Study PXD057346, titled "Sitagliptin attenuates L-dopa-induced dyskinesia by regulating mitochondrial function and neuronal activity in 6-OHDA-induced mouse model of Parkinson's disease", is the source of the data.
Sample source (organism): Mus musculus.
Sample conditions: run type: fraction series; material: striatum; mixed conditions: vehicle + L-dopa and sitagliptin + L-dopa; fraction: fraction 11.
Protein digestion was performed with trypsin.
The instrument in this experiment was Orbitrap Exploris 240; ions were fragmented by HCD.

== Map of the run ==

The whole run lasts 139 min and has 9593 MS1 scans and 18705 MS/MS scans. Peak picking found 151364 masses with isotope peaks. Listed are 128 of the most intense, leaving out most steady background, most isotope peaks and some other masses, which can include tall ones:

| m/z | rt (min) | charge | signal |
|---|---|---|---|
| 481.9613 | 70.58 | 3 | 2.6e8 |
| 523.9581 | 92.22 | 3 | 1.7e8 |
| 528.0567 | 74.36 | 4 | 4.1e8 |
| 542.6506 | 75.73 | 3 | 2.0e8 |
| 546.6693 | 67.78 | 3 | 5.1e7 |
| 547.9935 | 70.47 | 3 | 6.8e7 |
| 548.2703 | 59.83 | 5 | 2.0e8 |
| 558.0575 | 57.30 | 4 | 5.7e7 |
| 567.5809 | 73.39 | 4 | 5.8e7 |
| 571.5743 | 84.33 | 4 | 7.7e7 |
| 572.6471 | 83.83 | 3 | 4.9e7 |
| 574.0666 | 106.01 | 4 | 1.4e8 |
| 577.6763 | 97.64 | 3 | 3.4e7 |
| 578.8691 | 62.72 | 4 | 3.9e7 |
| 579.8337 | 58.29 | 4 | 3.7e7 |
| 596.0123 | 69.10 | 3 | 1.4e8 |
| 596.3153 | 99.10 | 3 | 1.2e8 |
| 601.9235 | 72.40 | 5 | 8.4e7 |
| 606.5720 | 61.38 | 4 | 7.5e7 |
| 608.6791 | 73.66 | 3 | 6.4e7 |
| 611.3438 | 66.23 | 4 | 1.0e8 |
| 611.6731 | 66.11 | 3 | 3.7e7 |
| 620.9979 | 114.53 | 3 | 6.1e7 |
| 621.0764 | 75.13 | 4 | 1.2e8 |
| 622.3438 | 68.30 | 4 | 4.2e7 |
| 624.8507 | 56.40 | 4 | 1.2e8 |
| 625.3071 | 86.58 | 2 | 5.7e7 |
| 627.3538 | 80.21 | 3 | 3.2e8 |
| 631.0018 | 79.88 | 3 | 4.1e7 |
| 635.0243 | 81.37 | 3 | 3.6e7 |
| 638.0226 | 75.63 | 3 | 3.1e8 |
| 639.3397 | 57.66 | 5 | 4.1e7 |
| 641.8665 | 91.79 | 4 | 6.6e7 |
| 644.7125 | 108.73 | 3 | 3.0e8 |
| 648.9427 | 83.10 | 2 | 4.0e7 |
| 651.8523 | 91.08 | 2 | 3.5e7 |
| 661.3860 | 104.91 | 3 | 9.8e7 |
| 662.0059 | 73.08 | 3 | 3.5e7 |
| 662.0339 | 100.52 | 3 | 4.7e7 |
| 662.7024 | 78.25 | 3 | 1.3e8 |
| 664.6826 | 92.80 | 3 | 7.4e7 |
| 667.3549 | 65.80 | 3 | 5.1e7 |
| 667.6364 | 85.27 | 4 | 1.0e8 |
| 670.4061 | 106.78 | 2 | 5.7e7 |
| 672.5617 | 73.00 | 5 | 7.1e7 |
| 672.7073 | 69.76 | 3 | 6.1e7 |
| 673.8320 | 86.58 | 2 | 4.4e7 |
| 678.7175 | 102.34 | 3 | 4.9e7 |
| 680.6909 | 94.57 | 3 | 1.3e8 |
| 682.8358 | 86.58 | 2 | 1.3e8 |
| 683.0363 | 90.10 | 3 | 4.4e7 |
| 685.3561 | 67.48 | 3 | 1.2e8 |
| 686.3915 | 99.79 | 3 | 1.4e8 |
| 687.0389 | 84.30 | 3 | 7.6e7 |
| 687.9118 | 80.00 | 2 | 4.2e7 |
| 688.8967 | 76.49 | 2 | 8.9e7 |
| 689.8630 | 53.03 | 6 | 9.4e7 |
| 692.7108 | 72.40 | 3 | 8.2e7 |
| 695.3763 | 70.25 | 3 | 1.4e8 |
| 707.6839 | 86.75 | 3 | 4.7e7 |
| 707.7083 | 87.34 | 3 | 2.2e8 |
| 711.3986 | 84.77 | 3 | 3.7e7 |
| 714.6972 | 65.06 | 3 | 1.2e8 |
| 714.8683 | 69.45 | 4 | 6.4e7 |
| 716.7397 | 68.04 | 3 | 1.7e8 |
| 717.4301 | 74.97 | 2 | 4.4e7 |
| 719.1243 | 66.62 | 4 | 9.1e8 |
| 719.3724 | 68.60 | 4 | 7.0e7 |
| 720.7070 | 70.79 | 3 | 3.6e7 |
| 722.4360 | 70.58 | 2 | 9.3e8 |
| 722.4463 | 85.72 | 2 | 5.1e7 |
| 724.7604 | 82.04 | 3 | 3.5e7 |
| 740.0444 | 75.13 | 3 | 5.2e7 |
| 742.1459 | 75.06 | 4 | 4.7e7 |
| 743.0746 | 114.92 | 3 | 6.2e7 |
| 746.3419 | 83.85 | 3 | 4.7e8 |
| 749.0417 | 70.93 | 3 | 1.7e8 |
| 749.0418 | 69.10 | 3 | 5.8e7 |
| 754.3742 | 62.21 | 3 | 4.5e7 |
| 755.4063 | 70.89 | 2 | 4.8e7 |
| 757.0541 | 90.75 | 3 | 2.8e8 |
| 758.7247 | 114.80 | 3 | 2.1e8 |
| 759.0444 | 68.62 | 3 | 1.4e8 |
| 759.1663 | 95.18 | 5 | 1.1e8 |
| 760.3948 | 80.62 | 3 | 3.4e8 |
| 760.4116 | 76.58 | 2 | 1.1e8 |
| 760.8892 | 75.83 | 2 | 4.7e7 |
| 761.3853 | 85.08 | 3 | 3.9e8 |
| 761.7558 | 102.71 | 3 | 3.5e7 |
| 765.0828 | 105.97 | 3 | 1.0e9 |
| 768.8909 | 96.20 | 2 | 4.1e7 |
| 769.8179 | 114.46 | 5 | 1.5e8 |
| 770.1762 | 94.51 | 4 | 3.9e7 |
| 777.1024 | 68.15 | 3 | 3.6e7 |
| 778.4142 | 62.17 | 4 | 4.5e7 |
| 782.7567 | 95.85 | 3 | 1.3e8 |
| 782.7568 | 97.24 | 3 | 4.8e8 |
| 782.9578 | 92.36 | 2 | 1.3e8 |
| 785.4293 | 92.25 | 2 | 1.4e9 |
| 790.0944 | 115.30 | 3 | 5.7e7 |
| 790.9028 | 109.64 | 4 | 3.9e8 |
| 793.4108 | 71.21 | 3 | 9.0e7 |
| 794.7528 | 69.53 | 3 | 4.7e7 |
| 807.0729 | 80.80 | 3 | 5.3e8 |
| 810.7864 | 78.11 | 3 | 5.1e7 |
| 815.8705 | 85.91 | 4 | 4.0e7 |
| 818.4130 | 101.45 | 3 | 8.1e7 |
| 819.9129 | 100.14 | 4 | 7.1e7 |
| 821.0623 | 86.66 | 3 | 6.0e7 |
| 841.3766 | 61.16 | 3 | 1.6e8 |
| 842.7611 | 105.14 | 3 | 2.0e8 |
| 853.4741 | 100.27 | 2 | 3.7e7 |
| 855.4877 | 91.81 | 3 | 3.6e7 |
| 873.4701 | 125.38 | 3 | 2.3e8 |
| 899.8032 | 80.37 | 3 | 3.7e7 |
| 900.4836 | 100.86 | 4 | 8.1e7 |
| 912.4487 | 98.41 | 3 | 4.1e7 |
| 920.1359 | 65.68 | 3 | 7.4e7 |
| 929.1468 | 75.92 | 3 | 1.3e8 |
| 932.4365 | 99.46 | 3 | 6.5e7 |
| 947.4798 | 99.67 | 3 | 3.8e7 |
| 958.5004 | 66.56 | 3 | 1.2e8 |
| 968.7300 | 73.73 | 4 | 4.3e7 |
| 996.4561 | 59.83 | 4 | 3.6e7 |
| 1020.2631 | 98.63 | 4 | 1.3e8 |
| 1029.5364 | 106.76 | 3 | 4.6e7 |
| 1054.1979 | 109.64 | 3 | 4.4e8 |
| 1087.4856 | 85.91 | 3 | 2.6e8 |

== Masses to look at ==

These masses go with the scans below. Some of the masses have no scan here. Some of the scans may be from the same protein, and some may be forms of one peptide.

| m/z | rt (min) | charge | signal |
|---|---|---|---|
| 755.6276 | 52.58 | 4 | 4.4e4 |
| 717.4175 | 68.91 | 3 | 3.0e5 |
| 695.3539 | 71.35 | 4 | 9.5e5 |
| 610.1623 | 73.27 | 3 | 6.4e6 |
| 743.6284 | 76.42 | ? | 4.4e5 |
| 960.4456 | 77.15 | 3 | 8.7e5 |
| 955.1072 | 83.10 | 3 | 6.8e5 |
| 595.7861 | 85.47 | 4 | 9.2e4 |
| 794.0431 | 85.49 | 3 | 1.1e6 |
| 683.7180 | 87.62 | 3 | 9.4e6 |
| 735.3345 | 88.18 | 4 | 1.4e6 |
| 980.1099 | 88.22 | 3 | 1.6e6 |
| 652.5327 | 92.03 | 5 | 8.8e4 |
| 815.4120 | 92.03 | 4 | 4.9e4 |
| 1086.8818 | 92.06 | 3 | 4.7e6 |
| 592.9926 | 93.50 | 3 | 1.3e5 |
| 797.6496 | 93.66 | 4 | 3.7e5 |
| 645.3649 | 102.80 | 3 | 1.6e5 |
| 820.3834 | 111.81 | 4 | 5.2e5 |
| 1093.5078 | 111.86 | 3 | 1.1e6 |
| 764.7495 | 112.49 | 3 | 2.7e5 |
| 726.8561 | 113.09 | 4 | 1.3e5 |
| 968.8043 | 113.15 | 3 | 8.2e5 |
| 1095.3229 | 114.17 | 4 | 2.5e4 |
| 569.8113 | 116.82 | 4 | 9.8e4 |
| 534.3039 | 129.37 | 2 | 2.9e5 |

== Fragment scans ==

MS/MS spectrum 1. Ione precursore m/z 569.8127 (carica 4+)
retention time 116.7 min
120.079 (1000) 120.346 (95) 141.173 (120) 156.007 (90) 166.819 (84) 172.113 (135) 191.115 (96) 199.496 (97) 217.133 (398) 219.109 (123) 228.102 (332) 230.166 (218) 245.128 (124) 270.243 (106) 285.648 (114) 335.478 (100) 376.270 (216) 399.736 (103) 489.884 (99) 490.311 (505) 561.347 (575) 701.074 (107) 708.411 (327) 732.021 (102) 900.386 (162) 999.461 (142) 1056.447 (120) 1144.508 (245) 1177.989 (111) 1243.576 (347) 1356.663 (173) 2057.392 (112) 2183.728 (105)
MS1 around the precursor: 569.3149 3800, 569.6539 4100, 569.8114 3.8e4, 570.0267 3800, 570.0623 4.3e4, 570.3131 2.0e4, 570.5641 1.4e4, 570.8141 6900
First choice: MLAEDELRDAVLLVFANK(tmt)
Confidence in the match: 0.90
Protein: ADP-ribosylation factor 1 (Arf1, P84078) (or a close relative)
Interpreted peaks:
m/z 120.079: imm(F)
m/z 561.347: y3
m/z 490.311: y2
m/z 217.133: a2
m/z 1243.576: b11
m/z 708.411: y4
m/z 1144.508: b10
m/z 230.166: intact tag
m/z 376.270: y1
m/z 1356.663: b12
m/z 245.128: b2
m/z 219.109: internal-FA
m/z 1056.447: b9-NH3
m/z 191.115: internal-FA-CO

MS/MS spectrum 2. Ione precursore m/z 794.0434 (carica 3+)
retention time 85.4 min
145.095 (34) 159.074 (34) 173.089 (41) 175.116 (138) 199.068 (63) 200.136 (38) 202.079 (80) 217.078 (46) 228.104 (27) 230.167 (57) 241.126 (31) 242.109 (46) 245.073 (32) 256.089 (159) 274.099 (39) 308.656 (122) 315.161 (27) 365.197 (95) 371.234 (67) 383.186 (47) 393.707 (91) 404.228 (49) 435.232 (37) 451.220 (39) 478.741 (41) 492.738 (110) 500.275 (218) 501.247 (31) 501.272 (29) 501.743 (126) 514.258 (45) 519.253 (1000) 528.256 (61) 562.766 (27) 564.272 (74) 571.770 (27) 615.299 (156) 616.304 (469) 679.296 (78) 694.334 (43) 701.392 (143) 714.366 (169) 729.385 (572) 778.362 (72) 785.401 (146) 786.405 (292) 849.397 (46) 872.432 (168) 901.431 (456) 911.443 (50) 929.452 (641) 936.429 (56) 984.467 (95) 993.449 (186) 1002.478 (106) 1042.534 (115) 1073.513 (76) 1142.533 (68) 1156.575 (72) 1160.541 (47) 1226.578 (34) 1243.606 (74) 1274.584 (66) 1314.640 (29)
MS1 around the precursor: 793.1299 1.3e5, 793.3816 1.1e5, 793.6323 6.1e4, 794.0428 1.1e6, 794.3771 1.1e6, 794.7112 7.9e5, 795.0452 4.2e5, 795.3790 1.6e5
First choice: (tmt)-SSDPLGDTASNLGSAVDELM(ox)R
Confidence in the match: 0.99
Protein: E3 ubiquitin-protein ligase HUWE1 (Huwe1, Q7TMY8)
Interpreted peaks:
m/z 519.253: b3
m/z 929.452: y9-CH4SO
m/z 729.385: b5
m/z 616.304: b4
m/z 901.431: b7
m/z 786.405: b6
m/z 500.275: y4-CH4SO
m/z 993.449: y9
m/z 714.366: y6-CH4SO
m/z 872.432: y8-CH4SO
m/z 256.089: internal-GDT-H2O
m/z 615.299: y5-CH4SO
m/z 785.401: y7-CH4SO
m/z 701.392: a5
m/z 175.116: y1
m/z 1042.534: y10-CH4SO
m/z 1002.478: b8
m/z 984.467: b8-H2O
m/z 202.079: internal-SN
m/z 679.296: y5
m/z 1073.513: b9
m/z 1243.606: y12-CH4SO
m/z 564.272: y4
m/z 778.362: y6
m/z 1156.575: y11-CH4SO
m/z 1142.533: b10-H2O
m/z 371.234: y3-CH4SO
m/z 1274.584: b11
m/z 199.068: internal-DT-H2O
m/z 230.167: intact tag
m/z 936.429: y8
m/z 404.228: b2
m/z 383.186: internal-DPLG
m/z 1160.541: b10
m/z 217.078: internal-DT
m/z 849.397: y7
m/z 173.089: internal-TA
m/z 274.099: internal-GDT
m/z 435.232: y3
m/z 145.095: internal-TA-CO
m/z 159.074: internal-AS
m/z 245.073: internal-DE
m/z 501.247: b3-H2O
m/z 1314.640: y13-CH4SO
m/z 315.161: internal-SNL

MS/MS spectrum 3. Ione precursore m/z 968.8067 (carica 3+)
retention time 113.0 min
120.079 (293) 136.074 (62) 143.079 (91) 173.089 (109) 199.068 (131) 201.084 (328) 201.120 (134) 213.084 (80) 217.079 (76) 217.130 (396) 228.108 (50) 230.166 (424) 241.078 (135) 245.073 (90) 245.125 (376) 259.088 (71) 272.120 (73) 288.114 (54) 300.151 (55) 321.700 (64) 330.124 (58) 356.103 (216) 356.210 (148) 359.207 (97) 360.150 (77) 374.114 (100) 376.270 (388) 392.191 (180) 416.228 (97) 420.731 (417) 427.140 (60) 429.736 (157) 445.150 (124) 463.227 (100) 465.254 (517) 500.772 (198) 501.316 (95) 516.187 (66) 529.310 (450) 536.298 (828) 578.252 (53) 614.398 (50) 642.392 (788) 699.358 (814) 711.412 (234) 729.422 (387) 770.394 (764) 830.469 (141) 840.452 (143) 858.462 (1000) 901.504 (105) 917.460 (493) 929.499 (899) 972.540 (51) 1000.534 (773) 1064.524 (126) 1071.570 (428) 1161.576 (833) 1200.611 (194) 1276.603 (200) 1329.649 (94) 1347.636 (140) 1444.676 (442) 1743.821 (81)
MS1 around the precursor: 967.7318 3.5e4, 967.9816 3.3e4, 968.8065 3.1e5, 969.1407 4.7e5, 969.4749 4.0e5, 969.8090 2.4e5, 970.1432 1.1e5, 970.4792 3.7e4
First choice: (tmt)-EGLLSEAAAEEDIADPFFAYC(cam)K(tmt)
Confidence in the match: 0.99
Protein: PHD finger protein 14 (Phf14, Q9D4H9)
Interpreted peaks:
m/z 858.462: b6
m/z 929.499: b7
m/z 1161.576: y7
m/z 536.298: y2
m/z 699.358: y3
m/z 642.392: b4
m/z 1000.534: b8
m/z 770.394: y4
m/z 917.460: y5
m/z 529.310: b3
m/z 1444.676: b12
m/z 1071.570: b9
m/z 230.166: intact tag
m/z 217.130: internal-PF-CO
m/z 376.270: y1
m/z 729.422: b5
m/z 245.125: internal-PF
m/z 201.084: internal-EA
m/z 120.079: imm(F)
m/z 711.412: b5-H2O
m/z 356.103: internal-EED-H2O
m/z 1276.603: y8
m/z 1200.611: b10
m/z 392.191: internal-PFF
m/z 840.452: b6-H2O
m/z 830.469: a6
m/z 1347.636: y9
m/z 241.078: internal-EE-H2O
m/z 201.120: internal-LS
m/z 199.068: internal-SE-H2O
m/z 1064.524: y6
m/z 445.150: internal-AEED
m/z 173.089: internal-EA-CO
m/z 901.504: a7
m/z 463.227: internal-PFFA
m/z 374.114: internal-EED
m/z 359.207: b1
m/z 416.228: b2
m/z 501.316: a3
m/z 1329.649: b11
m/z 143.079: internal-AA
m/z 245.073: internal-ED
m/z 1743.821: b15
m/z 213.084: internal-DP
m/z 360.150: internal-DPF
m/z 217.079: internal-SE
m/z 272.120: internal-EAA
m/z 259.088: internal-EE
m/z 136.074: imm(Y)
m/z 330.124: internal-AEE
m/z 300.151: internal-DIA
m/z 288.114: internal-SEA
m/z 972.540: a8
m/z 614.398: a4

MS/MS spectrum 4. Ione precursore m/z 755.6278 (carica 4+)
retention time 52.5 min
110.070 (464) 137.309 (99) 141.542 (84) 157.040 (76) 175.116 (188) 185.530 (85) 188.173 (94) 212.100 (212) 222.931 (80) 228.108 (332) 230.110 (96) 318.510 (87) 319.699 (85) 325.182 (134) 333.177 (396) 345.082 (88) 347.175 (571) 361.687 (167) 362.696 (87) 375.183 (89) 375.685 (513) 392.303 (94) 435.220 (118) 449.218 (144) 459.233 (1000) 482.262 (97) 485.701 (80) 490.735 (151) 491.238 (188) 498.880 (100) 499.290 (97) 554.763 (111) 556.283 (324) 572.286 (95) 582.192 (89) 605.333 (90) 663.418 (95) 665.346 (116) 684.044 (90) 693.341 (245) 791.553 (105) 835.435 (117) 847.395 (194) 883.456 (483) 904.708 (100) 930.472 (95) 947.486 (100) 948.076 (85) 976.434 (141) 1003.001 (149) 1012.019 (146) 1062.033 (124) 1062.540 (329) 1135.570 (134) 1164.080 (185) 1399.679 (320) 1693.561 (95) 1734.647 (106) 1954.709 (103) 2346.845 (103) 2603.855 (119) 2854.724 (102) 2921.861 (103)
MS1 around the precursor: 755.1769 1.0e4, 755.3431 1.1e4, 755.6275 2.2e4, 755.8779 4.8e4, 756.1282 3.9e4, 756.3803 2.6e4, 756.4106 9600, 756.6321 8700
First choice: (tmt)-DGGPHGFTQQPLRPNLVETSC(cam)PNIR
Confidence in the match: 0.99
Protein: Dipeptidyl peptidase 8 (Dpp8, Q80YA7)
Interpreted peaks:
m/z 459.233: b3
m/z 347.175: b5 2+
m/z 375.685: b6 2+
m/z 883.456: y15 2+
m/z 110.070: imm(H)
m/z 556.283: b4
m/z 1399.679: y12
m/z 693.341: b5
m/z 212.100: internal-PN
m/z 847.395: y7
m/z 175.116: y1
m/z 491.238: b8-H2O 2+ iso1
m/z 1164.080: y20 2+
m/z 490.735: b8-H2O 2+
m/z 1003.001: y17-NH3 2+
m/z 449.218: b7 2+
m/z 976.434: y8
m/z 325.182: internal-PNL
m/z 1135.570: y19 2+
m/z 1062.033: y18 2+
m/z 665.346: a5
m/z 554.763: b9-H2O 2+
m/z 947.486: y16 2+
m/z 499.290: y4
m/z 482.262: y4-NH3
m/z 230.110: internal-TQ

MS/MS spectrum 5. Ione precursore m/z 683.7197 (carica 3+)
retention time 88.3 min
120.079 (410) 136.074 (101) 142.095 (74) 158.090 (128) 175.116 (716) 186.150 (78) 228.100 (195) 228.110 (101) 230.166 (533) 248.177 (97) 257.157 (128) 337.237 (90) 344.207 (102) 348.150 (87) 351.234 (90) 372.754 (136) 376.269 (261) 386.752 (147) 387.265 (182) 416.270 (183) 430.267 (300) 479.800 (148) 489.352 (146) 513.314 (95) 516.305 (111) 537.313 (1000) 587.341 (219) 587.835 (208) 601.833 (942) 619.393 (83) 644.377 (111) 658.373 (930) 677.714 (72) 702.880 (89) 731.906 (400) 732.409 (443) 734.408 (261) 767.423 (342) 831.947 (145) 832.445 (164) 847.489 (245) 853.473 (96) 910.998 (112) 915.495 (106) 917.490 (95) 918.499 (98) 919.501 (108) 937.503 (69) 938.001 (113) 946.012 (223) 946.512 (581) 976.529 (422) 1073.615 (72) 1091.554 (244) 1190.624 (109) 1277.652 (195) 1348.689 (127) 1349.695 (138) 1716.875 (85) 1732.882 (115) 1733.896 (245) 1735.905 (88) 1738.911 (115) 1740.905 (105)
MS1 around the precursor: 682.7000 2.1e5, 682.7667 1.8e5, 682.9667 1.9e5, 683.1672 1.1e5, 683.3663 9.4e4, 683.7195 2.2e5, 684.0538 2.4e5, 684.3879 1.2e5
First choice: (tmt)-NK(tmt)ASVDELFAEIVR
Confidence in the match: 0.99
Protein: Ras-related protein Rap-2b (Rap2b, P61226)
Interpreted peaks:
m/z 537.313: b6 2+
m/z 601.833: b7 2+
m/z 658.373: b8 2+
m/z 175.116: y1
m/z 230.166: intact tag
m/z 732.409: b9 2+ iso1
m/z 976.529: y8
m/z 120.079: imm(F)
m/z 731.906: b9 2+
m/z 767.423: b10 2+
m/z 430.267: b4 2+
m/z 734.408: y6
m/z 847.489: y7
m/z 1091.554: y9
m/z 587.341: y5
m/z 1277.652: y11
m/z 387.265: y3
m/z 832.445: b11 2+ iso1
m/z 479.800: b5 2+
m/z 386.752: b3 2+
m/z 831.947: b11 2+
m/z 1349.695: y12 iso1
m/z 257.157: y2-NH3
m/z 158.090: y1-NH3
m/z 1348.689: y12
m/z 516.305: y4
m/z 1190.624: y10
m/z 344.207: b1
m/z 853.473: y13 2+
m/z 351.234: b2 2+
m/z 348.150: internal-FAE
m/z 1073.615: b6
m/z 677.714: precursor-H2O 3+

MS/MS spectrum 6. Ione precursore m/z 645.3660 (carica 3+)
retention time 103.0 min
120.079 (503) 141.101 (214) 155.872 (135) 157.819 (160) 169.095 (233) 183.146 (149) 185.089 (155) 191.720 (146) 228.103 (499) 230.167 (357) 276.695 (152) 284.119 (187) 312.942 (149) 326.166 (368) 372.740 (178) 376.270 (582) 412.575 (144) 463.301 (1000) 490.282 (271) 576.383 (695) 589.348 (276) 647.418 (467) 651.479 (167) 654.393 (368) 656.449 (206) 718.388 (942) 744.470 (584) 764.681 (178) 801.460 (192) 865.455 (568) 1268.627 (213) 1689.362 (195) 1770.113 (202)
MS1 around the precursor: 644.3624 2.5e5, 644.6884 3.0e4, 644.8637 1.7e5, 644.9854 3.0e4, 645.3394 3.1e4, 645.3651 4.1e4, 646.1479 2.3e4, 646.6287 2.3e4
First choice: (tmt)-LM(ox)VEFPLDPALSK(tmt)
Confidence in the match: 0.99
Protein: Pre-mRNA-splicing factor ATP-dependent RNA helicase PRP16 (Dhx38, Q80X98)
Interpreted peaks:
m/z 463.301: y2
m/z 718.388: b4
m/z 576.383: y3
m/z 744.470: y5
m/z 376.270: y1
m/z 865.455: b5
m/z 120.079: imm(F)
m/z 647.418: y4
m/z 326.166: internal-PLD
m/z 654.393: b4-CH4SO
m/z 230.167: intact tag
m/z 589.348: b3
m/z 490.282: b2
m/z 169.095: internal-PA
m/z 141.101: internal-PA-CO
m/z 801.460: b5-CH4SO
m/z 284.119: internal-DPA
m/z 372.740: y5 2+

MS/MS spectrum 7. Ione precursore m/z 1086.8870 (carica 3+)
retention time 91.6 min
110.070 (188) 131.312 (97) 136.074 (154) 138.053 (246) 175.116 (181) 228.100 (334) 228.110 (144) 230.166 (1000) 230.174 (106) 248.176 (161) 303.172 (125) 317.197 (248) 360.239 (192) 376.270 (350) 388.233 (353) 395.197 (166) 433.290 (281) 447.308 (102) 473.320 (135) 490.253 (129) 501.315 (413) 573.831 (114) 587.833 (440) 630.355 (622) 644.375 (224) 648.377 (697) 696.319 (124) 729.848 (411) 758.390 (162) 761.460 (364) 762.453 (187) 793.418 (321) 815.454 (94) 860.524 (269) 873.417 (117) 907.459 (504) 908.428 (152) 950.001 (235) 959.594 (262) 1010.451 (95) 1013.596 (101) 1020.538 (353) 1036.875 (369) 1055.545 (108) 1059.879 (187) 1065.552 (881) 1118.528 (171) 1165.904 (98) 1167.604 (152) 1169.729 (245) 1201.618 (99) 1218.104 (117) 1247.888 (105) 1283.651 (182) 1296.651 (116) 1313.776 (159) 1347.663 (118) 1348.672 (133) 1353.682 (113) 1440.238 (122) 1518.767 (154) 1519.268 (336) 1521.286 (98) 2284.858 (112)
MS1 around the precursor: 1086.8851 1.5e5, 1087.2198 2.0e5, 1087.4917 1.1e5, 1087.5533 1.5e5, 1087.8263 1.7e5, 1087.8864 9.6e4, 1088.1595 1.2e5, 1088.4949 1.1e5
First choice: (tmt)-SALEYNIFEGM(ox)EC(cam)RGSPLVVISQGK(tmt)
Confidence in the match: 0.99
Protein: Dihydropyrimidinase-related protein 2 (Dpysl2, O08553)
Interpreted peaks:
m/z 230.166: intact tag
m/z 1065.552: precursor-CH4SO 3+
m/z 648.377: y4
m/z 630.355: b4
m/z 907.459: b6
m/z 501.315: b3
m/z 761.460: y5
m/z 388.233: b2
m/z 1020.538: b7
m/z 376.270: y1
m/z 793.418: b5
m/z 433.290: y2
m/z 860.524: y6
m/z 959.594: y7
m/z 317.197: b1
m/z 1169.729: y9
m/z 360.239: a2
m/z 1313.776: y11
m/z 136.074: imm(Y)
m/z 1167.604: b8
m/z 473.320: a3
m/z 1296.651: b9
m/z 815.454: y13 2+

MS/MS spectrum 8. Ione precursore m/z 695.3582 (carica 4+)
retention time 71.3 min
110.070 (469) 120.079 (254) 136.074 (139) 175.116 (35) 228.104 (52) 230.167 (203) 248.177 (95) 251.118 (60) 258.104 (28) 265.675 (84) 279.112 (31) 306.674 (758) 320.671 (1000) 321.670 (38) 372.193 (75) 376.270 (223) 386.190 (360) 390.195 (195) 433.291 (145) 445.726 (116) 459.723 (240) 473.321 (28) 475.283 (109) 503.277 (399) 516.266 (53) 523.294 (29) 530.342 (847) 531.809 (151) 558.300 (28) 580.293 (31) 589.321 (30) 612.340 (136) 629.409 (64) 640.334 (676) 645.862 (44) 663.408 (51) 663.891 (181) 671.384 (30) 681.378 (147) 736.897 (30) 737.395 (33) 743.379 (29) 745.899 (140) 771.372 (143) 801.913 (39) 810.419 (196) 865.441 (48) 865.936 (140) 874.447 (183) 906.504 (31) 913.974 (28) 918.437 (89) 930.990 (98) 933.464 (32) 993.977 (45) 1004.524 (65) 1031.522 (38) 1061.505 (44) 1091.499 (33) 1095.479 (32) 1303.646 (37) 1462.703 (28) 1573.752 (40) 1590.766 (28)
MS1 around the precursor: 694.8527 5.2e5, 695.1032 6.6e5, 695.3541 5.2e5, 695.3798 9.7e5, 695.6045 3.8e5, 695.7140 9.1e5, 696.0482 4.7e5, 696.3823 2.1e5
First choice: (tmt)-C(cam)LHMFLQEEAIDRNYVPGK(tmt)
Confidence in the match: 0.99
Protein: Sorting nexin 12 (Snx12, Q3V2H3)
Interpreted peaks:
m/z 320.671: b3 2+
m/z 530.342: y3
m/z 640.334: b3
m/z 110.070: imm(H)
m/z 503.277: b2
m/z 386.190: b4 2+
m/z 120.079: imm(F)
m/z 459.723: b5 2+
m/z 376.270: y1
m/z 230.167: intact tag
m/z 810.419: y12 2+
m/z 390.195: b1
m/z 874.447: y13 2+
m/z 531.809: y7 2+
m/z 681.378: y10 2+
m/z 433.291: y2
m/z 771.372: b4
m/z 865.936: y13-NH3 2+
m/z 745.899: y11 2+
m/z 136.074: imm(Y)
m/z 612.340: a3
m/z 475.283: a2
m/z 930.990: y14 2+
m/z 918.437: b5
m/z 265.675: y3 2+
m/z 1004.524: y15 2+
m/z 629.409: y4
m/z 251.118: internal-MF-CO
m/z 516.266: b6 2+
m/z 865.441: y13-H2O 2+
m/z 993.977: b14 2+
m/z 645.862: y9 2+
m/z 801.913: y12-NH3 2+
m/z 1031.522: b6
m/z 737.395: y11-NH3 2+
m/z 279.112: internal-MF
m/z 906.504: y6
m/z 580.293: b7 2+
m/z 589.321: y8 2+
m/z 736.897: y11-H2O 2+
m/z 523.294: y7-NH3 2+
m/z 743.379: a4
m/z 258.104: internal-QE

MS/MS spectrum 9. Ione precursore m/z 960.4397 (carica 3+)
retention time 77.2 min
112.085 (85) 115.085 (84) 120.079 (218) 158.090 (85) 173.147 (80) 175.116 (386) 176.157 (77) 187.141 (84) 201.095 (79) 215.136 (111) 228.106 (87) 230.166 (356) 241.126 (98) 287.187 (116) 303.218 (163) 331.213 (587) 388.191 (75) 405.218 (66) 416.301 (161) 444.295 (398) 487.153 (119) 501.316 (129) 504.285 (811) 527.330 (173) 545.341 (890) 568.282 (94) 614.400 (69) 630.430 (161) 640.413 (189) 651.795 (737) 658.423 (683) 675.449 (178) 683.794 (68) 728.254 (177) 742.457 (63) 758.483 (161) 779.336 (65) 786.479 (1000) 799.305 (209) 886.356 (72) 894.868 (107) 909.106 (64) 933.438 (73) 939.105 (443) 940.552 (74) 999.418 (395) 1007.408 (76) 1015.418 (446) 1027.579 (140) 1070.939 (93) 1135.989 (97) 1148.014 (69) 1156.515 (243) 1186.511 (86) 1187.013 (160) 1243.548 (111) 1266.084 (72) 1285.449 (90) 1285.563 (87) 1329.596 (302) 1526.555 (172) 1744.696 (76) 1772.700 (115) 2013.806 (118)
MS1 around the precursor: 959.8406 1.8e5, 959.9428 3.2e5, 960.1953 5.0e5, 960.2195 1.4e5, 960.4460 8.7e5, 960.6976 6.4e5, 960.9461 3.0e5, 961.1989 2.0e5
First choice: (tmt)-TITLQPGSPC(cam)NDFRGYC(cam)DVFM(ox)R
Confidence in the match: 0.90
Protein: Disintegrin and metalloproteinase domain-containing protein 10 (Adam10, O35598)
Interpreted peaks:
m/z 786.479: b5
m/z 545.341: b3
m/z 504.285: y4-CH4SO
m/z 651.795: y10-CH4SO 2+
m/z 658.423: b4
m/z 331.213: b1
m/z 939.105: precursor-CH4SO 3+
m/z 444.295: b2
m/z 999.418: y8-CH4SO
m/z 175.116: y1
m/z 230.166: intact tag
m/z 1156.515: b18 2+
m/z 120.079: imm(F)
m/z 640.413: b4-H2O
m/z 527.330: b3-H2O
m/z 303.218: a1
m/z 416.301: a2
m/z 758.483: a5
m/z 630.430: a4
m/z 1027.579: b8
m/z 487.153: internal-PC(cam)ND
m/z 215.136: internal-IT
m/z 568.282: y4
m/z 112.085: imm(R-NH3)
m/z 158.090: y1-NH3
m/z 187.141: internal-IT-CO
m/z 940.552: b7
m/z 1148.014: b18-NH3 2+
m/z 683.794: y10 2+
m/z 405.218: y3-CH4SO
m/z 779.336: y6-CH4SO

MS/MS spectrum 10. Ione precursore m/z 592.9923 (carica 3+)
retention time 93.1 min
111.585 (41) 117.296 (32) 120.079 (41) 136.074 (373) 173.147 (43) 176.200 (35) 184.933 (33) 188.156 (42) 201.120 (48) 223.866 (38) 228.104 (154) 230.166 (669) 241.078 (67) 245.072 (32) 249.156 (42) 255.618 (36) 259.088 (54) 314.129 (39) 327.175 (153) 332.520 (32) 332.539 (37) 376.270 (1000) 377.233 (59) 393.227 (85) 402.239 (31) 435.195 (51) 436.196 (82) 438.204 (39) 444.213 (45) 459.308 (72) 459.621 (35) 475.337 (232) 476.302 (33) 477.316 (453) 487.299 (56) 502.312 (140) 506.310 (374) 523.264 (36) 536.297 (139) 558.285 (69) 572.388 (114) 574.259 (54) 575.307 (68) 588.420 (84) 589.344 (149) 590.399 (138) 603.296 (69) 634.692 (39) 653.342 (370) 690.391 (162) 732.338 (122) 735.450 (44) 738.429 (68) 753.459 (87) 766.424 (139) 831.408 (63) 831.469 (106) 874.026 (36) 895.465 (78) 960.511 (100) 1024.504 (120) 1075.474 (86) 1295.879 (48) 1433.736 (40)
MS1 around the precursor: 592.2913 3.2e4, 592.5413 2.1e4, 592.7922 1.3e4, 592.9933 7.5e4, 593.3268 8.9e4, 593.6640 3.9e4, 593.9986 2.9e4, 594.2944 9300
First choice: (tmt)-YLM(ox)IEEYLTK(tmt)
Confidence in the match: 0.99
Protein: BAG family molecular chaperone regulator 3 (Bag3, Q9JLV1)
Interpreted peaks:
m/z 376.270: y1
m/z 230.166: intact tag
m/z 477.316: y2
m/z 506.310: b2
m/z 136.074: imm(Y)
m/z 653.342: b3
m/z 589.344: b3-CH4SO
m/z 766.424: b4
m/z 590.399: y3
m/z 1024.504: b6
m/z 572.388: y3-H2O
m/z 831.469: b5-CH4SO
m/z 960.511: b6-CH4SO
m/z 753.459: y4
m/z 393.227: b1
m/z 895.465: b5
m/z 459.308: y2-H2O
m/z 738.429: a4
m/z 241.078: internal-EE-H2O
m/z 377.233: y4 2+
m/z 259.088: internal-EE
m/z 735.450: y4-H2O

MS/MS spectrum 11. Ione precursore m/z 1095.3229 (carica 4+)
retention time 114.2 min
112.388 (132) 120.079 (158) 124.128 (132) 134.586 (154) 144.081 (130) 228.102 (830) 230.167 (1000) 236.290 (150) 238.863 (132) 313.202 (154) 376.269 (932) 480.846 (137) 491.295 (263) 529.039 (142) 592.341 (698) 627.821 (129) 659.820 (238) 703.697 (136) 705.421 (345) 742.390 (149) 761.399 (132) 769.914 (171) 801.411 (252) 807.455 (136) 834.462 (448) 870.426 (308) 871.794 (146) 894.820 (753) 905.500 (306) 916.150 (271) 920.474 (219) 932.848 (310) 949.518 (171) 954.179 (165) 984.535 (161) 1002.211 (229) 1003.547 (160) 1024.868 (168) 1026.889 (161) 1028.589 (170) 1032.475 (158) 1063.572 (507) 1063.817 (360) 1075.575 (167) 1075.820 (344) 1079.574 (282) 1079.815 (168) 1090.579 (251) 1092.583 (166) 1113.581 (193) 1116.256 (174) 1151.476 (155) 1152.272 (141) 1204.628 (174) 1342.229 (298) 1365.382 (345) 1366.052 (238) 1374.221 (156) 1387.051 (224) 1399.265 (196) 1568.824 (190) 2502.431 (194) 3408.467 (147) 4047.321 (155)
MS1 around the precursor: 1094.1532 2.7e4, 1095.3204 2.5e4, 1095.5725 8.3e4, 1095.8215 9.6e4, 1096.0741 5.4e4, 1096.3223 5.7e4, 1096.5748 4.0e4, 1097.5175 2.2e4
First choice: (tmt)-M(ox)LAEDELRDAVLLVFANK(tmt)QDLPNAM(ox)NAAEITDK(tmt)
Confidence in the match: 0.90
Protein: ADP-ribosylation factor 1 (Arf1, P84078) (or a close relative)
Interpreted peaks:
m/z 230.167: intact tag
m/z 376.269: y1
m/z 592.341: y3
m/z 834.462: y5
m/z 705.421: y4
m/z 870.426: b6-CH4SO
m/z 905.500: y6
m/z 916.150: b20 3+
m/z 491.295: y2
m/z 801.411: b12 2+
m/z 1090.579: y8
m/z 659.820: b9 2+
m/z 1568.824: y13-CH4SO
m/z 120.079: imm(F)

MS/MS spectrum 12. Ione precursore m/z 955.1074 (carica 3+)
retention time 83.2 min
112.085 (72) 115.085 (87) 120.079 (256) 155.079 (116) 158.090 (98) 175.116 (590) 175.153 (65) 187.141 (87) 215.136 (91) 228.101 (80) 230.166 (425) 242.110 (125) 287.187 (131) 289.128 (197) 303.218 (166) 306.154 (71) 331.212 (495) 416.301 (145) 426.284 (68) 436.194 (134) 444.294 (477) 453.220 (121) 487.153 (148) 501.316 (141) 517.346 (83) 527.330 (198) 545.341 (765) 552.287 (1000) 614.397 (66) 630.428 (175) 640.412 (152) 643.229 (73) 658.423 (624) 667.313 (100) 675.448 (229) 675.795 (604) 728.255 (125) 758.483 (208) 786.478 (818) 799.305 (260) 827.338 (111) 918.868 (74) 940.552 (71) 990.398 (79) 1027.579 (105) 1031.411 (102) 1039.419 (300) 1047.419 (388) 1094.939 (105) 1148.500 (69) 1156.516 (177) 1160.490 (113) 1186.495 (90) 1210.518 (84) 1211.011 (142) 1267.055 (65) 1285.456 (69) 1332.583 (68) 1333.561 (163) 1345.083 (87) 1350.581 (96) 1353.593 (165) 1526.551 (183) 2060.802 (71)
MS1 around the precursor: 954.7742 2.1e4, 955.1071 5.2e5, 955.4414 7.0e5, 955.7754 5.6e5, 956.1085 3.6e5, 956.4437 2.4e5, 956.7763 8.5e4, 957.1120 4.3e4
Compared with scan 9, this peptide measures about 16.00 Da lighter. Recurring here: scan 9's b2, b3, b4, b5, b7, b8, b18 2+ and y1. Shifted by that mass, divided by the ion's charge: scan 9's y4 to 552.287, y10 2+ to 675.795.
First choice: (tmt)-TITLQPGSPC(cam)NDFRGYC(cam)DVFMR
Confidence in the match: 0.99
Protein: Disintegrin and metalloproteinase domain-containing protein 10 (Adam10, O35598)
Interpreted peaks:
m/z 552.287: y4
m/z 786.478: b5
m/z 545.341: b3
m/z 658.423: b4
m/z 675.795: y10 2+
m/z 175.116: y1
m/z 331.212: b1
m/z 444.294: b2
m/z 230.166: intact tag
m/z 1047.419: y8
m/z 1039.419: y17 2+
m/z 120.079: imm(F)
m/z 758.483: a5
m/z 527.330: b3-H2O
m/z 289.128: y2-NH3
m/z 1156.516: b18 2+
m/z 630.428: a4
m/z 303.218: a1
m/z 1333.561: y10-NH3
m/z 640.412: b4-H2O
m/z 487.153: internal-PC(cam)ND
m/z 416.301: a2
m/z 1211.011: y20 2+ iso1
m/z 436.194: y3-NH3
m/z 242.110: internal-PGS
m/z 453.220: y3
m/z 155.079: internal-PG
m/z 827.338: y6
m/z 1027.579: b8
m/z 1094.939: y18-NH3 2+
m/z 667.313: y5
m/z 158.090: y1-NH3
m/z 1350.581: y10
m/z 215.136: internal-IT
m/z 1186.495: y9-NH3
m/z 187.141: internal-IT-CO
m/z 1210.518: y20 2+
m/z 517.346: a3
m/z 990.398: y7
m/z 918.868: y14 2+
m/z 112.085: imm(R-NH3)
m/z 2060.802: y17-NH3
m/z 940.552: b7
m/z 306.154: y2
m/z 426.284: b2-H2O
m/z 1332.583: y10-H2O
m/z 1267.055: y21 2+

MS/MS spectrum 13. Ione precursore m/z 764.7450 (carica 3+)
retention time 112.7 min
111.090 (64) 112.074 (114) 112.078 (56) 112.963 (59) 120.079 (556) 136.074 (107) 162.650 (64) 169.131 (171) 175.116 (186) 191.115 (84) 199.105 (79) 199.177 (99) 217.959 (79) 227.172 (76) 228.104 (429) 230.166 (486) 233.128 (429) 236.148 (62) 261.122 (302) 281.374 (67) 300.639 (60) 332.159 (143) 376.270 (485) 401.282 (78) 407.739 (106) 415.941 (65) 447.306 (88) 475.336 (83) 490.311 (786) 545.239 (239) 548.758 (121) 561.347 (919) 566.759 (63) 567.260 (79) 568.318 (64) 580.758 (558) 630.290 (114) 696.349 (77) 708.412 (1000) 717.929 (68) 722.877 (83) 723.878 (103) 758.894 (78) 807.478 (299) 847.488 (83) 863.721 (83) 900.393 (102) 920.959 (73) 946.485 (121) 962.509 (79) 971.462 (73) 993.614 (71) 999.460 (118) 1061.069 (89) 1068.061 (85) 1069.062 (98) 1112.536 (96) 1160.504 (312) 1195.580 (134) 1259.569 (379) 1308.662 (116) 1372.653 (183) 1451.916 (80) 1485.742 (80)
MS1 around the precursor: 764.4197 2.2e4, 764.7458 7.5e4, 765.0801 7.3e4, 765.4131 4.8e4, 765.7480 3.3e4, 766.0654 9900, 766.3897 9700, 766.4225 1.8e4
Relative to scan 1, this peptide measures about 15.99 Da heavier. The peaks in common include that scan's y1, y2, y3 and y4. Shifted by that mass: scan 1's b2 to 261.122, b10 to 1160.504, b11 to 1259.569, b12 to 1372.653.
First choice: M(ox)LAEDELRDAVLLVFANK(tmt)
Confidence in the match: 0.99
Protein: ADP-ribosylation factor 1 (Arf1, P84078) (or a close relative)
Interpreted peaks:
m/z 708.412: y4
m/z 561.347: y3
m/z 490.311: y2
m/z 580.758: b10 2+
m/z 120.079: imm(F)
m/z 230.166: intact tag
m/z 376.270: y1
m/z 233.128: a2
m/z 1259.569: b11
m/z 1160.504: b10
m/z 261.122: b2
m/z 807.478: y5
m/z 545.239: b9 2+
m/z 1372.653: b12
m/z 332.159: b3
m/z 1195.580: b11-CH4SO
m/z 1308.662: b12-CH4SO
m/z 630.290: b11 2+
m/z 199.177: internal-LL-CO
m/z 1485.742: b13
m/z 227.172: internal-LL

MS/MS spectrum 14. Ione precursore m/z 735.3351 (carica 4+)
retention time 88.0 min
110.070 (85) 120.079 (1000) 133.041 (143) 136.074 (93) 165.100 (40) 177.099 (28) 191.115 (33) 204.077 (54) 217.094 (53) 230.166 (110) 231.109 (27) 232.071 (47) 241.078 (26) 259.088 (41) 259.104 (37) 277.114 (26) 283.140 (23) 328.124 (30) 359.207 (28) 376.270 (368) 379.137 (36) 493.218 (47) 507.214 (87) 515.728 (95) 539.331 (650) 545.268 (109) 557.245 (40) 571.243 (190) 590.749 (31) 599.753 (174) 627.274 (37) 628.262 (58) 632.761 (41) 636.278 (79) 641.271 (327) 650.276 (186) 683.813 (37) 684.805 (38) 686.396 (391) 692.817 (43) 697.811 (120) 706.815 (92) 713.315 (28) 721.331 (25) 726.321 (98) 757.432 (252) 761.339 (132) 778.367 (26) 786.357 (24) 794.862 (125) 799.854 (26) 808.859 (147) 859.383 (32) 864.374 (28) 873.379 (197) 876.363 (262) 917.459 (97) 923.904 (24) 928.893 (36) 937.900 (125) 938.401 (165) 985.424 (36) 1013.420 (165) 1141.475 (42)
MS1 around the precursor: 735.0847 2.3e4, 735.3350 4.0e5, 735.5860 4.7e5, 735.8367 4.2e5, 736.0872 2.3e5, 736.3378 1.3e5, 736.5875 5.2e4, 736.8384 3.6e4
First choice: (tmt)-EADTDDHQGTLGFEEFC(cam)AFYK(tmt)
Confidence in the match: 0.99
Protein: 1-phosphatidylinositol 4,5-bisphosphate phosphodiesterase eta-2 (Plch2, A2AP18)
Interpreted peaks:
m/z 120.079: imm(F)
m/z 539.331: y2
m/z 686.396: y3
m/z 376.270: y1
m/z 641.271: b10-H2O 2+
m/z 876.363: b6
m/z 757.432: y4
m/z 873.379: b14 2+
m/z 571.243: b8 2+
m/z 650.276: b10 2+
m/z 599.753: b9 2+
m/z 938.401: b15 2+ iso1
m/z 1013.420: b7
m/z 808.859: b13 2+
m/z 133.041: imm(C(cam))
m/z 761.339: b5
m/z 937.900: b15 2+
m/z 697.811: b11-H2O 2+
m/z 230.166: intact tag
m/z 545.268: b3
m/z 726.321: b12-H2O 2+
m/z 917.459: y5
m/z 136.074: imm(Y)
m/z 706.815: b11 2+
m/z 507.214: b7 2+
m/z 110.070: imm(H)
m/z 204.077: internal-C(cam)A-CO
m/z 232.071: internal-C(cam)A
m/z 1141.475: b8
m/z 259.088: internal-EE
m/z 259.104: internal-FE-H2O
m/z 379.137: internal-FC(cam)A
m/z 985.424: a7
m/z 928.893: b15-H2O 2+
m/z 590.749: b9-H2O 2+
m/z 359.207: b1
m/z 864.374: b14-H2O 2+
m/z 241.078: internal-EE-H2O
m/z 277.114: internal-FE
m/z 799.854: b13-H2O 2+

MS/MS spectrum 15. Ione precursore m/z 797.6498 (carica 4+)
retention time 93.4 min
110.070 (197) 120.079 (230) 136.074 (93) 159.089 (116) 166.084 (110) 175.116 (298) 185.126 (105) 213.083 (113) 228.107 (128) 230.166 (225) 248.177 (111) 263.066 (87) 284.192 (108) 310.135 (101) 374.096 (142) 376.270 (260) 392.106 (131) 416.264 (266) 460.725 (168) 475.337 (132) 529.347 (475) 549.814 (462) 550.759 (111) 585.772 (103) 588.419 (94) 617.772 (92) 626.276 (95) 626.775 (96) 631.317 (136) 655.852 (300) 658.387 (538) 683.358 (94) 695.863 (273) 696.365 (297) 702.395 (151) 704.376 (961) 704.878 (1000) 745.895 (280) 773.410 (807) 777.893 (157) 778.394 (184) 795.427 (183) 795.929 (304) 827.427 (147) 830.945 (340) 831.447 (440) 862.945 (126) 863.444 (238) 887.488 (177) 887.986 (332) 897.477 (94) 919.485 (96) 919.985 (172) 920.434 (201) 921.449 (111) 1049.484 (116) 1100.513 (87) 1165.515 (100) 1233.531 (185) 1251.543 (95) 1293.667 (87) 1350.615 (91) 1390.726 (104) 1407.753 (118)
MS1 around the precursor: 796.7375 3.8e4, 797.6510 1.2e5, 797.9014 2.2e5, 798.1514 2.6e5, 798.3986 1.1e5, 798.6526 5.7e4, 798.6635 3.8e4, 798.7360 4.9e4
First choice: (tmt)-SVLEDM(ox)EDSVLAVM(ox)PPDIAAEAQALRR
Confidence in the match: 0.99
Protein: E3 ubiquitin-protein ligase HUWE1 (Huwe1, Q7TMY8)
Interpreted peaks:
m/z 704.878: y13 2+ iso1
m/z 704.376: y13 2+
m/z 773.410: b5
m/z 658.387: b4
m/z 529.347: b3
m/z 549.814: y10 2+
m/z 831.447: y16-CH4SO 2+ iso1
m/z 830.945: y16-CH4SO 2+
m/z 887.986: y17-CH4SO 2+ iso1
m/z 795.929: y15-CH4SO 2+ iso1
m/z 655.852: y12 2+
m/z 175.116: y1
m/z 696.365: y13-NH3 2+ iso1
m/z 745.895: y14-CH4SO 2+
m/z 695.863: y13-NH3 2+
m/z 416.264: b2
m/z 863.444: y16 2+ iso1
m/z 230.166: intact tag
m/z 1233.531: b9-H2O
m/z 778.394: y14 2+ iso1
m/z 795.427: y15-CH4SO 2+
m/z 887.488: y17-CH4SO 2+
m/z 919.985: y17 2+ iso1
m/z 777.893: y14 2+
m/z 827.427: y15 2+
m/z 374.096: internal-EDM(ox)-H2O
m/z 392.106: internal-EDM(ox)
m/z 862.945: y16 2+
m/z 1407.753: y13
m/z 1049.484: b7
m/z 213.083: internal-PD
m/z 284.192: internal-VLA
m/z 185.126: internal-LA
m/z 1390.726: y13-NH3
m/z 310.135: internal-PPD
m/z 919.485: y17 2+
m/z 1251.543: b9
m/z 897.477: y8-NH3
m/z 1350.615: b10
m/z 263.066: internal-DM(ox)
m/z 1100.513: b8-CH4SO
m/z 1293.667: y12-NH3

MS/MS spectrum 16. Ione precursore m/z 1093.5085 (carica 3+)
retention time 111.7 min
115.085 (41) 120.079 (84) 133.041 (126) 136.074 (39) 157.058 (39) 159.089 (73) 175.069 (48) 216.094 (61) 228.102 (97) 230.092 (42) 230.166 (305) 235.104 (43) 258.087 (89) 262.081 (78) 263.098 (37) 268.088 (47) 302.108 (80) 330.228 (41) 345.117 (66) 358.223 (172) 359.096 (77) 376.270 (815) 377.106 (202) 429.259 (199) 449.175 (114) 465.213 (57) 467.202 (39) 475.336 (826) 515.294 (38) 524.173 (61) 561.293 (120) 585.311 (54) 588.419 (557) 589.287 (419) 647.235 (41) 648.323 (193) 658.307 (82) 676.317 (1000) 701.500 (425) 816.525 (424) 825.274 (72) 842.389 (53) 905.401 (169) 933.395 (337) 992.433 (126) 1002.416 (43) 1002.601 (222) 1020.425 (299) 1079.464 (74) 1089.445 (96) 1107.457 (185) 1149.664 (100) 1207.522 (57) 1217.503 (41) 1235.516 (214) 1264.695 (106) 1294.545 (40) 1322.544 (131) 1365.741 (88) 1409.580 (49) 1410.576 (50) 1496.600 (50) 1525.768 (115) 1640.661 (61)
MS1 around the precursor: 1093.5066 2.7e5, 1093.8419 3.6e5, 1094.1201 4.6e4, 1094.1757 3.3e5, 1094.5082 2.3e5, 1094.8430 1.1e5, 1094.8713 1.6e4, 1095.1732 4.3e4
First choice: (tmt)-QAC(cam)SPC(cam)SSQSSSSGIC(cam)TDFWDLLVK(tmt)
Confidence in the match: 0.99
Protein: E3 ubiquitin-protein ligase HUWE1 (Huwe1, Q7TMY8)
Interpreted peaks:
m/z 676.317: b4
m/z 475.336: y2
m/z 376.270: y1
m/z 588.419: y3
m/z 701.500: y4
m/z 816.525: y5
m/z 589.287: b3
m/z 933.395: b6
m/z 230.166: intact tag
m/z 1020.425: b7
m/z 1002.601: y6
m/z 1235.516: b9
m/z 377.106: internal-C(cam)TD
m/z 429.259: b2
m/z 648.323: a4
m/z 1107.457: b8
m/z 358.223: b1
m/z 905.401: a6
m/z 1322.544: b10
m/z 992.433: a7
m/z 133.041: imm(C(cam))
m/z 561.293: a3
m/z 1525.768: y10
m/z 449.175: internal-DFW
m/z 1264.695: y8
m/z 1149.664: y7
m/z 1089.445: b8-H2O
m/z 258.087: internal-PC(cam)
m/z 1365.741: y9
m/z 120.079: imm(F)
m/z 658.307: b4-H2O
m/z 302.108: internal-WD
m/z 262.081: internal-C(cam)T
m/z 359.096: internal-C(cam)TD-H2O
m/z 1079.464: a8
m/z 159.089: imm(W)
m/z 345.117: internal-C(cam)SP
m/z 216.094: internal-SQ
m/z 1640.661: b14
m/z 524.173: internal-C(cam)TDF
m/z 1207.522: a9
m/z 1410.576: b11 iso1
m/z 1496.600: b12
m/z 1409.580: b11
m/z 175.069: internal-SS
m/z 1002.416: b7-H2O
m/z 235.104: internal-DF-CO
m/z 230.092: internal-PC(cam)-CO
m/z 1217.503: b9-H2O
m/z 330.228: a1
m/z 647.235: internal-PC(cam)SSQS
m/z 1294.545: a10
m/z 157.058: internal-SS-H2O
m/z 263.098: internal-DF

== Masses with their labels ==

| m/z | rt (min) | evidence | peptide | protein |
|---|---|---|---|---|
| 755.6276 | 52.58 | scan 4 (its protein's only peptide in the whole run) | (tmt)-DGGPHGFTQQPLRPNLVETSC(cam)PNIR | Dpp8 (rests on one peptide) |
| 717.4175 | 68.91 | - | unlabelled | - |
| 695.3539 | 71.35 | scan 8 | (tmt)-C(cam)LHMFLQEEAIDRNYVPGK(tmt) | Snx12 |
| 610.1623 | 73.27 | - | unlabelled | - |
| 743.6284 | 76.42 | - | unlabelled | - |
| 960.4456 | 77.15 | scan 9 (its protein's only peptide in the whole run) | (tmt)-TITLQPGSPC(cam)NDFRGYC(cam)DVFM(ox)R | Adam10 (rests on one peptide) |
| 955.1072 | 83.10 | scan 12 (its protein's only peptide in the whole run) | (tmt)-TITLQPGSPC(cam)NDFRGYC(cam)DVFMR | Adam10 (rests on one peptide) |
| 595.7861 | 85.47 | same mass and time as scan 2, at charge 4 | (tmt)-SSDPLGDTASNLGSAVDELM(ox)R | Huwe1 |
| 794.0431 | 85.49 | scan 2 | (tmt)-SSDPLGDTASNLGSAVDELM(ox)R | Huwe1 |
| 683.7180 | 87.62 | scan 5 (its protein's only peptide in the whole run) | (tmt)-NK(tmt)ASVDELFAEIVR | Rap2b (rests on one peptide) |
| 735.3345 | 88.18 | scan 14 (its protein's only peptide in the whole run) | (tmt)-EADTDDHQGTLGFEEFC(cam)AFYK(tmt) | Plch2 (rests on one peptide) |
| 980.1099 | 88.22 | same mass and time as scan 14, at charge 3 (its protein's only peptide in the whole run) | (tmt)-EADTDDHQGTLGFEEFC(cam)AFYK(tmt) | Plch2 (rests on one peptide) |
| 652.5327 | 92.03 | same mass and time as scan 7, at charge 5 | (tmt)-SALEYNIFEGM(ox)EC(cam)RGSPLVVISQGK(tmt) | Dpysl2 |
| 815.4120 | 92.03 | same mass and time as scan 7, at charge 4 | (tmt)-SALEYNIFEGM(ox)EC(cam)RGSPLVVISQGK(tmt) | Dpysl2 |
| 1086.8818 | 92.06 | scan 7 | (tmt)-SALEYNIFEGM(ox)EC(cam)RGSPLVVISQGK(tmt) | Dpysl2 |
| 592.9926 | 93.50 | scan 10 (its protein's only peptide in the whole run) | (tmt)-YLM(ox)IEEYLTK(tmt) | Bag3 (rests on one peptide) |
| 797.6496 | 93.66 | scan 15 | (tmt)-SVLEDM(ox)EDSVLAVM(ox)PPDIAAEAQALRR | Huwe1 |
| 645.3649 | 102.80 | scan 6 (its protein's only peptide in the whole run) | (tmt)-LM(ox)VEFPLDPALSK(tmt) | Dhx38 (rests on one peptide) |
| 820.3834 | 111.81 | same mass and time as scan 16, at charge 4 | (tmt)-QAC(cam)SPC(cam)SSQSSSSGIC(cam)TDFWDLLVK(tmt) | Huwe1 |
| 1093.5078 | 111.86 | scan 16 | (tmt)-QAC(cam)SPC(cam)SSQSSSSGIC(cam)TDFWDLLVK(tmt) | Huwe1 |
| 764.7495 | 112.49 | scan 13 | M(ox)LAEDELRDAVLLVFANK(tmt) | Arf1 (or a close relative) |
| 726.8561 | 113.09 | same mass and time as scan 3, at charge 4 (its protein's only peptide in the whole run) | (tmt)-EGLLSEAAAEEDIADPFFAYC(cam)K(tmt) | Phf14 (rests on one peptide) |
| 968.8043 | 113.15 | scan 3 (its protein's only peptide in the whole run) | (tmt)-EGLLSEAAAEEDIADPFFAYC(cam)K(tmt) | Phf14 (rests on one peptide) |
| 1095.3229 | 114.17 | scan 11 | (tmt)-M(ox)LAEDELRDAVLLVFANK(tmt)QDLPNAM(ox)NAAEITDK(tmt) | Arf1 (or a close relative) |
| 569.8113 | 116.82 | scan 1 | MLAEDELRDAVLLVFANK(tmt) | Arf1 (or a close relative) |
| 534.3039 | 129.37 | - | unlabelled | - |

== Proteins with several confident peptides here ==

- Scans 1, 11 and 13: 2 peptides of ADP-ribosylation factor 1 (Arf1, P84078). These scans cover residues 110-142 of its 181 residues. Each could also come from a close relative.
- Scans 2, 15 and 16: 3 peptides of E3 ubiquitin-protein ligase HUWE1 (Huwe1, Q7TMY8). These scans cover residues 648-668, 3072-3098 and 3371-3395 of its 4377 residues.